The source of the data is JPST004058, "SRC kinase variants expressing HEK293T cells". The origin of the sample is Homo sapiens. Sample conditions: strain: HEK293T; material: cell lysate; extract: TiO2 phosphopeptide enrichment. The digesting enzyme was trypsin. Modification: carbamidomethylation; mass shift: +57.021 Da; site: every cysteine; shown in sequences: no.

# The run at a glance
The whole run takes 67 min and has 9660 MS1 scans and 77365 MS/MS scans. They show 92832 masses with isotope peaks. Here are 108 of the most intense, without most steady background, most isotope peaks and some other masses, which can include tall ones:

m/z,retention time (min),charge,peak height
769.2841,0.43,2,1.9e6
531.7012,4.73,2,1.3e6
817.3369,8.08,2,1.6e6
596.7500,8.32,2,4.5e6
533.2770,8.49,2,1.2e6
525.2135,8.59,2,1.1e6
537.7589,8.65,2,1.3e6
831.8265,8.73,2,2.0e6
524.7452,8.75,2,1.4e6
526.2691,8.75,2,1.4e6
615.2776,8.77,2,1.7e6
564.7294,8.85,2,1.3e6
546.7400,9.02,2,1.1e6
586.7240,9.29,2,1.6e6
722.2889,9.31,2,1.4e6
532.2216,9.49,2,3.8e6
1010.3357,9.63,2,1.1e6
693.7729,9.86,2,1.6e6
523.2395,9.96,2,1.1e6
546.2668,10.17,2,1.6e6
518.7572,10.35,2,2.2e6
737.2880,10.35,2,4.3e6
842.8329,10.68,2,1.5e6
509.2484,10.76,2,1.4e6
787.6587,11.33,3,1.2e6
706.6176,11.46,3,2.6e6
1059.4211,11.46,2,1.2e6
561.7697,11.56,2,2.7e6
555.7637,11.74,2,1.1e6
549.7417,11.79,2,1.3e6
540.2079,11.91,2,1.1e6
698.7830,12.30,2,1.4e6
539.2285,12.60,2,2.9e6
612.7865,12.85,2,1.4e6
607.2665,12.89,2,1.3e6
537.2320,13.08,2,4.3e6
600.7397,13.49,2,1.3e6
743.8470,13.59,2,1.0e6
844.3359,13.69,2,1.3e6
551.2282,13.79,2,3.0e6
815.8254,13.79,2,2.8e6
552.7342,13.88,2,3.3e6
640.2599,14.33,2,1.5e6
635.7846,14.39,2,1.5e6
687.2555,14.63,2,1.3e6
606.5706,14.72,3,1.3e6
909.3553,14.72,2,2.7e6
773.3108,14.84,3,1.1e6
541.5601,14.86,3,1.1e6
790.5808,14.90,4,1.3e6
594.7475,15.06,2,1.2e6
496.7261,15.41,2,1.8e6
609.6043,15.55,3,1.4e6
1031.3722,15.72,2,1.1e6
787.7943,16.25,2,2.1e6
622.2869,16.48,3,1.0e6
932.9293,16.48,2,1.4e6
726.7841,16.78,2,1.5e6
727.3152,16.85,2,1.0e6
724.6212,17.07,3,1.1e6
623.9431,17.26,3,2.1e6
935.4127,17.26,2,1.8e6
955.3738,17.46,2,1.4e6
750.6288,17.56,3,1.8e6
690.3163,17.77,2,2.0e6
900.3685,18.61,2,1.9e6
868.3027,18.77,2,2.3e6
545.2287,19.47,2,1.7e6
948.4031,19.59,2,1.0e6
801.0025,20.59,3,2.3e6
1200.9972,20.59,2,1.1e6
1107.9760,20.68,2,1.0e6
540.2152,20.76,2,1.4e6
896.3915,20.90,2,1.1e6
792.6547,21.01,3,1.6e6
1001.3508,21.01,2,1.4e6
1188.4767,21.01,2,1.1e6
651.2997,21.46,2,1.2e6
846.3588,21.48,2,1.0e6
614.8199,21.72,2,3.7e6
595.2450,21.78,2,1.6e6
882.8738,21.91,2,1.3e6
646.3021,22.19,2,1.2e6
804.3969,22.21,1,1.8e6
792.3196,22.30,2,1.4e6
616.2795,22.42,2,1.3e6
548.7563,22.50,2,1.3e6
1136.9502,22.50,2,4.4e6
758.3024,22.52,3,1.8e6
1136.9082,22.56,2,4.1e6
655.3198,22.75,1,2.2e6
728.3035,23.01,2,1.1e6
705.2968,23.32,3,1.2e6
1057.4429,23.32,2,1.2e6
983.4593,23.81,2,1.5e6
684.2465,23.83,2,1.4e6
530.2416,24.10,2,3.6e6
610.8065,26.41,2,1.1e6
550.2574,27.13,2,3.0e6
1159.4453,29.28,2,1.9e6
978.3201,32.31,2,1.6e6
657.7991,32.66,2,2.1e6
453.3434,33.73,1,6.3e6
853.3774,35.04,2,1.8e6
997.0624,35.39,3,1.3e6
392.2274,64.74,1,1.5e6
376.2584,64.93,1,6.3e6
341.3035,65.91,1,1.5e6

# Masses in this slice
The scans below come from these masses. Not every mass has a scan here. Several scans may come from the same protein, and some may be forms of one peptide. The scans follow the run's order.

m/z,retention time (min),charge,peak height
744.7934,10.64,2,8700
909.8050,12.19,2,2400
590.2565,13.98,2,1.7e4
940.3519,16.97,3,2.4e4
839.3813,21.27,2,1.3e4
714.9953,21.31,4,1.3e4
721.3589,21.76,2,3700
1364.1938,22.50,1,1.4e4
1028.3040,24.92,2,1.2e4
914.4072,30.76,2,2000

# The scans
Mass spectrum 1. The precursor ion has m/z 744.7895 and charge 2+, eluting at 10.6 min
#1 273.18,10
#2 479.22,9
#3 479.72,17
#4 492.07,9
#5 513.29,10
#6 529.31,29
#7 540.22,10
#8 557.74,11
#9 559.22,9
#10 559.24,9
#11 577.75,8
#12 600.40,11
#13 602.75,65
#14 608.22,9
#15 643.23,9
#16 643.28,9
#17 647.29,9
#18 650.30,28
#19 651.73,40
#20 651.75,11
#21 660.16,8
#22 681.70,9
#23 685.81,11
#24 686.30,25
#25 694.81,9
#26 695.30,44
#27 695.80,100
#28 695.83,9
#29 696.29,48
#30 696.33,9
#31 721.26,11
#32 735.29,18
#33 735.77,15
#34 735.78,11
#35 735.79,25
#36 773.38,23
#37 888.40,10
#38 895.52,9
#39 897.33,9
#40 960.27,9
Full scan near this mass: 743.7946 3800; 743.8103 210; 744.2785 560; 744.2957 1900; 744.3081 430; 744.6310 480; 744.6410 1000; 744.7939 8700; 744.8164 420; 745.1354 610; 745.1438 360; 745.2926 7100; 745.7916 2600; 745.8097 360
Fragment annotation: {"y8-H3PO4++": 479.22, "y4": 529.31, "y9-H3PO4++": 559.24, "y10-H3PO4++": 602.75, "y9++": 608.22, "y10-NH3++": 643.23, "y10++": 651.73, "p-H3PO4++": 695.80, "p-H2O++": 735.78, "y6": 773.38, "y7": 888.40, "b8": 960.27}
Suggested sequence: SVSCS[+79.9663]DEDEKPR
Confidence in the match: 99%
Could also be: n/a
Source protein: BRCA2-interacting transcriptional repressor EMSY (EMSY, Q7Z589)

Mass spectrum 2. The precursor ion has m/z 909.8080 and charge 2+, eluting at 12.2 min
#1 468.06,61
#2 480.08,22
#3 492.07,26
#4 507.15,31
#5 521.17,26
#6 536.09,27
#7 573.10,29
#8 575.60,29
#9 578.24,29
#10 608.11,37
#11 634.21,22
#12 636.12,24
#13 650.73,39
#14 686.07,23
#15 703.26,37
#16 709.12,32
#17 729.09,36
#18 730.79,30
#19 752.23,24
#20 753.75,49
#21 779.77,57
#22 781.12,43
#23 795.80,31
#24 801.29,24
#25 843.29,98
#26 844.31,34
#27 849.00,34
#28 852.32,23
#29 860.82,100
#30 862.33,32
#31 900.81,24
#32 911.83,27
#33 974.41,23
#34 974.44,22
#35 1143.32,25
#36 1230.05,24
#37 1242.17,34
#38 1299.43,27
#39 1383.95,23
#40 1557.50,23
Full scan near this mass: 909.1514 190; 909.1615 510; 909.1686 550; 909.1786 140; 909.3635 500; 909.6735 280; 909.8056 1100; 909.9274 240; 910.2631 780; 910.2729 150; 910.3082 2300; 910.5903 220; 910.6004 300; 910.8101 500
Fragment annotation: {"y4": 507.15, "b14++": 843.29, "p-H3PO4++": 860.82, "y10": 1143.32, "y11": 1299.43, "y13": 1557.50}
Suggested sequence: TCEERPAEDGS[+79.9663]DEED
Confidence in the match: 30%
Could also be: T[+79.9663]CEERPAEDGSDEED (5%)
Positional isomers that this scan does not fully resolve.
Source protein: WD repeat-containing protein 55 (WDR55, Q9H6Y2), if the peptide is right

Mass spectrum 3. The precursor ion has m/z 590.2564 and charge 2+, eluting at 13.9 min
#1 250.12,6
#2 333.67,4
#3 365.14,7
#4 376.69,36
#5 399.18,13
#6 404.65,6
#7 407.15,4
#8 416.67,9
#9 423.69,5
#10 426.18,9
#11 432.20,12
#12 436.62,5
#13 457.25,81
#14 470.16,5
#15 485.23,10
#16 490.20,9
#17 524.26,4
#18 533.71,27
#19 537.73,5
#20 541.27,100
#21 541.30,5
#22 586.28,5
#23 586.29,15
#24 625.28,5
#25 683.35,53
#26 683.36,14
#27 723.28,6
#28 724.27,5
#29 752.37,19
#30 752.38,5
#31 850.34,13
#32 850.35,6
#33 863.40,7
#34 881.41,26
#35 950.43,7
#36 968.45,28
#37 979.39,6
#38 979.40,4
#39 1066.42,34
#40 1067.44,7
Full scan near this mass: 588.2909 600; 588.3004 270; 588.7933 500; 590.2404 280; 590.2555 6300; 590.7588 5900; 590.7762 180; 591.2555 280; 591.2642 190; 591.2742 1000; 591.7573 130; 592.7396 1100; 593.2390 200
Fragment annotation: {"y6-NH3++": 333.67, "y7-H3PO4++": 376.69, "b4-H3PO4": 399.18, "y7-H2O++": 416.67, "y4": 457.25, "y8++": 490.20, "y9++": 533.71, "p-H3PO4++": 541.27, "y5": 586.29, "b6-H3PO4": 625.28, "y6": 683.35, "y7-H3PO4": 752.37, "y7": 850.34, "y8-H3PO4": 881.41, "y9-H3PO4": 968.45, "y8": 979.39, "y9": 1066.42}
Suggested sequence: ISES[+79.9663]PEPGQR
Confidence in the match: 99%
Could also be: n/a
Source protein: Transcription regulator protein BACH1 (BACH1, O14867)

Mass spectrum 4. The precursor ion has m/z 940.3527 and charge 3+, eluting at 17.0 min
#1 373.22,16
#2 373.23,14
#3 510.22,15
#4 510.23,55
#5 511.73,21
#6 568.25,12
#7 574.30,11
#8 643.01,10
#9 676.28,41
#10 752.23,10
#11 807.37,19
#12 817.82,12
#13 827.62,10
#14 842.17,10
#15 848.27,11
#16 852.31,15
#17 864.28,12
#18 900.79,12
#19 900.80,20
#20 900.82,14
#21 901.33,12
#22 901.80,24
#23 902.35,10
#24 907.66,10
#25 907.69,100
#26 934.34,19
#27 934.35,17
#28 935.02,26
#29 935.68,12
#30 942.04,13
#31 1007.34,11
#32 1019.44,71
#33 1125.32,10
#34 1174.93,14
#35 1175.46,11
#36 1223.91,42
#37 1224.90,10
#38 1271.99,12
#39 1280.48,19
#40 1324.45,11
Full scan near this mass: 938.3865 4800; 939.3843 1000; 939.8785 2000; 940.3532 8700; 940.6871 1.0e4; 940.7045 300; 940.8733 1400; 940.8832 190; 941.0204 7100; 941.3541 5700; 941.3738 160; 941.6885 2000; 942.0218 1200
Fragment annotation: {"y3": 373.22, "y9++": 510.23, "b5": 676.28, "y7": 807.37, "b15++": 900.80, "p-H3PO4+++": 907.69, "p-H2O+++": 934.35, "y9": 1019.44, "b21-H3PO4++": 1174.93, "b21++": 1223.91}
Suggested sequence: TCEERPAEDGS[+79.9663]DEEDPDSM[+15.9949]EAPTR
Confidence in the match: 45%
Could also be: T[+79.9663]CEERPAEDGSDEEDPDSM[+15.9949]EAPTR (15%)
Positional isomers that this scan does not fully resolve.
Source protein: WD repeat-containing protein 55 (WDR55, Q9H6Y2), if the peptide is right

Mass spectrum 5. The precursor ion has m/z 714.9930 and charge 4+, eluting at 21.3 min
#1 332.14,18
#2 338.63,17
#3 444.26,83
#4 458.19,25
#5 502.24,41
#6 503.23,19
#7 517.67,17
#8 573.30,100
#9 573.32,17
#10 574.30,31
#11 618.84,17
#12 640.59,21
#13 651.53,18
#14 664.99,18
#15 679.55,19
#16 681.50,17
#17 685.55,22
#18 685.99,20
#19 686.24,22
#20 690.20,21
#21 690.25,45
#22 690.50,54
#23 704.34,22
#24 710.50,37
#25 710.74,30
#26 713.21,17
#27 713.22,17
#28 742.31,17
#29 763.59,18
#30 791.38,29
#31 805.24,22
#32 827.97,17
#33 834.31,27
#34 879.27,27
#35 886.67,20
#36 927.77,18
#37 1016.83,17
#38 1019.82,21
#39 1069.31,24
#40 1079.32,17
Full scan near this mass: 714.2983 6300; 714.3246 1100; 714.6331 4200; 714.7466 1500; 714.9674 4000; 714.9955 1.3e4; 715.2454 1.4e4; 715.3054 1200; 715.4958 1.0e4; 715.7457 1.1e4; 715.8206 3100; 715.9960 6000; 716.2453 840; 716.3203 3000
Fragment annotation: nothing assigned
Suggested sequence: none found

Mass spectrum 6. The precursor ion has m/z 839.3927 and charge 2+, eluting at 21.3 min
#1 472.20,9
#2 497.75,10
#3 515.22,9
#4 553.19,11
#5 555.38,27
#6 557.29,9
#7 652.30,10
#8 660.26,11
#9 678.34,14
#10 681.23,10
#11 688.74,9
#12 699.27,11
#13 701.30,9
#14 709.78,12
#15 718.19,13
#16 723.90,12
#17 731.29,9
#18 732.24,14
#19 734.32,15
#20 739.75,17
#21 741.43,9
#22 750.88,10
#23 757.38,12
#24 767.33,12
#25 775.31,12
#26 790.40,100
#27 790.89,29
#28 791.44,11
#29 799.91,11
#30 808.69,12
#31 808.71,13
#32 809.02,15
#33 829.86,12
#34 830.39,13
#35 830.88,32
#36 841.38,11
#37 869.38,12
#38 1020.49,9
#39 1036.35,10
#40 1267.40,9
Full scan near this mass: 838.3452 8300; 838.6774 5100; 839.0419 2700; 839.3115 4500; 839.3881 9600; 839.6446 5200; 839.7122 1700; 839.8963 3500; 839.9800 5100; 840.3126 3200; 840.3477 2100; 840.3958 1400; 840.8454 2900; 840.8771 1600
Fragment annotation: {"b9-H2O++": 553.19, "y5": 555.38, "b11++": 660.26, "b12++": 709.78, "p-H3PO4++": 790.40, "p-H2O++": 830.39, "p-NH3++": 830.88, "b7": 869.38}
Suggested sequence: RRTNS[+79.9663]SSSS[+79.9663]PVVLK
Confidence in the match: 15%
Could also be: RRTNSS[+79.9663]SSS[+79.9663]PVVLK (10%); RRTNSSS[+79.9663]SS[+79.9663]PVVLK (10%); RRTNSSSS[+79.9663]S[+79.9663]PVVLK (10%)
Positional isomers that this scan does not fully resolve.
Source protein: BRCA2-interacting transcriptional repressor EMSY (EMSY, Q7Z589), if the peptide is right

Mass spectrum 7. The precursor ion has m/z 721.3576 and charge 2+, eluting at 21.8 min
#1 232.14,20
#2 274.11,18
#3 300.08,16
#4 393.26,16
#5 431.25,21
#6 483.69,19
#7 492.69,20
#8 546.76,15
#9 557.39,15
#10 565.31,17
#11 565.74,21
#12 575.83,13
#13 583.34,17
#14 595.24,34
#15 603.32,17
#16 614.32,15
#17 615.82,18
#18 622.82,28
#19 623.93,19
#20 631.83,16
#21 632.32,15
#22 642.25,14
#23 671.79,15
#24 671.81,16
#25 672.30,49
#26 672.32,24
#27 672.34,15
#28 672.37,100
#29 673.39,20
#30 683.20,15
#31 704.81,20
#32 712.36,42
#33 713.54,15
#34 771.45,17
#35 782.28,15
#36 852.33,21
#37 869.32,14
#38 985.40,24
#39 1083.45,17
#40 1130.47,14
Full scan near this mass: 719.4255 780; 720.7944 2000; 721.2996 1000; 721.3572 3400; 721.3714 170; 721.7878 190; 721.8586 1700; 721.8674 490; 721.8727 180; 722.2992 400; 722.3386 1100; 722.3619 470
Fragment annotation: {"b9-H2O++": 483.69, "b9++": 492.69, "p-H3PO4++": 672.37, "p-H2O++": 712.36, "b7-H2O": 782.28, "b8-H2O": 869.32, "b10": 1083.45}
Suggested sequence: RTNS[+79.9663]SSSSPVVLK
Confidence in the match: 15%
Could also be: RTNSS[+79.9663]SSSPVVLK (15%); RTNSSS[+79.9663]SSPVVLK (10%); RTNSSSSS[+79.9663]PVVLK (10%)
Positional isomers that this scan does not fully resolve.
Source protein: BRCA2-interacting transcriptional repressor EMSY (EMSY, Q7Z589), if the peptide is right

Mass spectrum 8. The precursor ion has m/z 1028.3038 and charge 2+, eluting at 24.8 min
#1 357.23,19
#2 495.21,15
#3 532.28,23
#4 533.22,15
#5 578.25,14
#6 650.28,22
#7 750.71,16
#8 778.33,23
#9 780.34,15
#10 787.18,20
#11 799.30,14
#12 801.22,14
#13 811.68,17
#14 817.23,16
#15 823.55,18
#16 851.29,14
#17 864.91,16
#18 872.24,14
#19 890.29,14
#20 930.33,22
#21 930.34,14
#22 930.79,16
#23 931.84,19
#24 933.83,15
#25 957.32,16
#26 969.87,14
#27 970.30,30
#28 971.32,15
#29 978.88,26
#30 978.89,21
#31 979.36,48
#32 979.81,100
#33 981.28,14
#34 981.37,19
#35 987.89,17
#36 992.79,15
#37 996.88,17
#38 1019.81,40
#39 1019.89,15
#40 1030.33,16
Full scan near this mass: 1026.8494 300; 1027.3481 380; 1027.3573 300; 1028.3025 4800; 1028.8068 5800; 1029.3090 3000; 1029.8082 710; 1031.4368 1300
Fragment annotation: nothing assigned
Suggested sequence: not identified

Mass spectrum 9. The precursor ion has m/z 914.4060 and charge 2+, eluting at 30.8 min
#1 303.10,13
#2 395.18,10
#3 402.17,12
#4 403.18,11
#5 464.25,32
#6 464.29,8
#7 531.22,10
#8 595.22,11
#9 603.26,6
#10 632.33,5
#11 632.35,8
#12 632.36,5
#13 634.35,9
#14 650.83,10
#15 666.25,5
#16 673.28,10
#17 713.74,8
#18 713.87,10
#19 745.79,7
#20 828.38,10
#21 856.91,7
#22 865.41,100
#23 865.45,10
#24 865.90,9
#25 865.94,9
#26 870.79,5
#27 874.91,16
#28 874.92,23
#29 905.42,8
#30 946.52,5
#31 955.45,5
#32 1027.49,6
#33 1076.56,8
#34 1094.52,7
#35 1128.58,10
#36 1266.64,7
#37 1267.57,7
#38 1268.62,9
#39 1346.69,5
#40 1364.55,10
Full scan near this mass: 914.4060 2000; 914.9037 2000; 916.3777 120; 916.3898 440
Fragment annotation: {"b2": 303.10, "b3": 402.17, "y4": 464.25, "y6": 632.33, "b6": 673.28, "p-H3PO4++": 865.41, "y11-H3PO4": 1128.58, "b12": 1364.55}
Suggested sequence: [+42.0106]-MEVEAAEARS[+79.9663]PAPGYK
Confidence in the match: 99%
Could also be: n/a
Source protein: Zinc finger protein 668 (ZNF668, Q96K58)

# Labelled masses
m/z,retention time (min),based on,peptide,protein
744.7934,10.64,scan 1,SVSCS[+79.9663]DEDEKPR,EMSY
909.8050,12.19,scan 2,TCEERPAEDGS[+79.9663]DEED (only a guess),"WDR55, if the peptide is right"
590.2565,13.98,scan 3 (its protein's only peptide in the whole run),ISES[+79.9663]PEPGQR,BACH1 (rests on one peptide)
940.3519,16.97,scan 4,TCEERPAEDGS[+79.9663]DEEDPDSM[+15.9949]EAPTR (only a guess),"WDR55, if the peptide is right"
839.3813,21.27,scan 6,RRTNS[+79.9663]SSSS[+79.9663]PVVLK (only a guess),"EMSY, if the peptide is right"
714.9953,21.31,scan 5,no label,-
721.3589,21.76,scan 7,RTNS[+79.9663]SSSSPVVLK (only a guess),"EMSY, if the peptide is right"
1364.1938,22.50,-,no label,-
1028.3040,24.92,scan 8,no label,-
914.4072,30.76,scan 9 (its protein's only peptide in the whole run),[+42.0106]-MEVEAAEARS[+79.9663]PAPGYK,ZNF668 (rests on one peptide)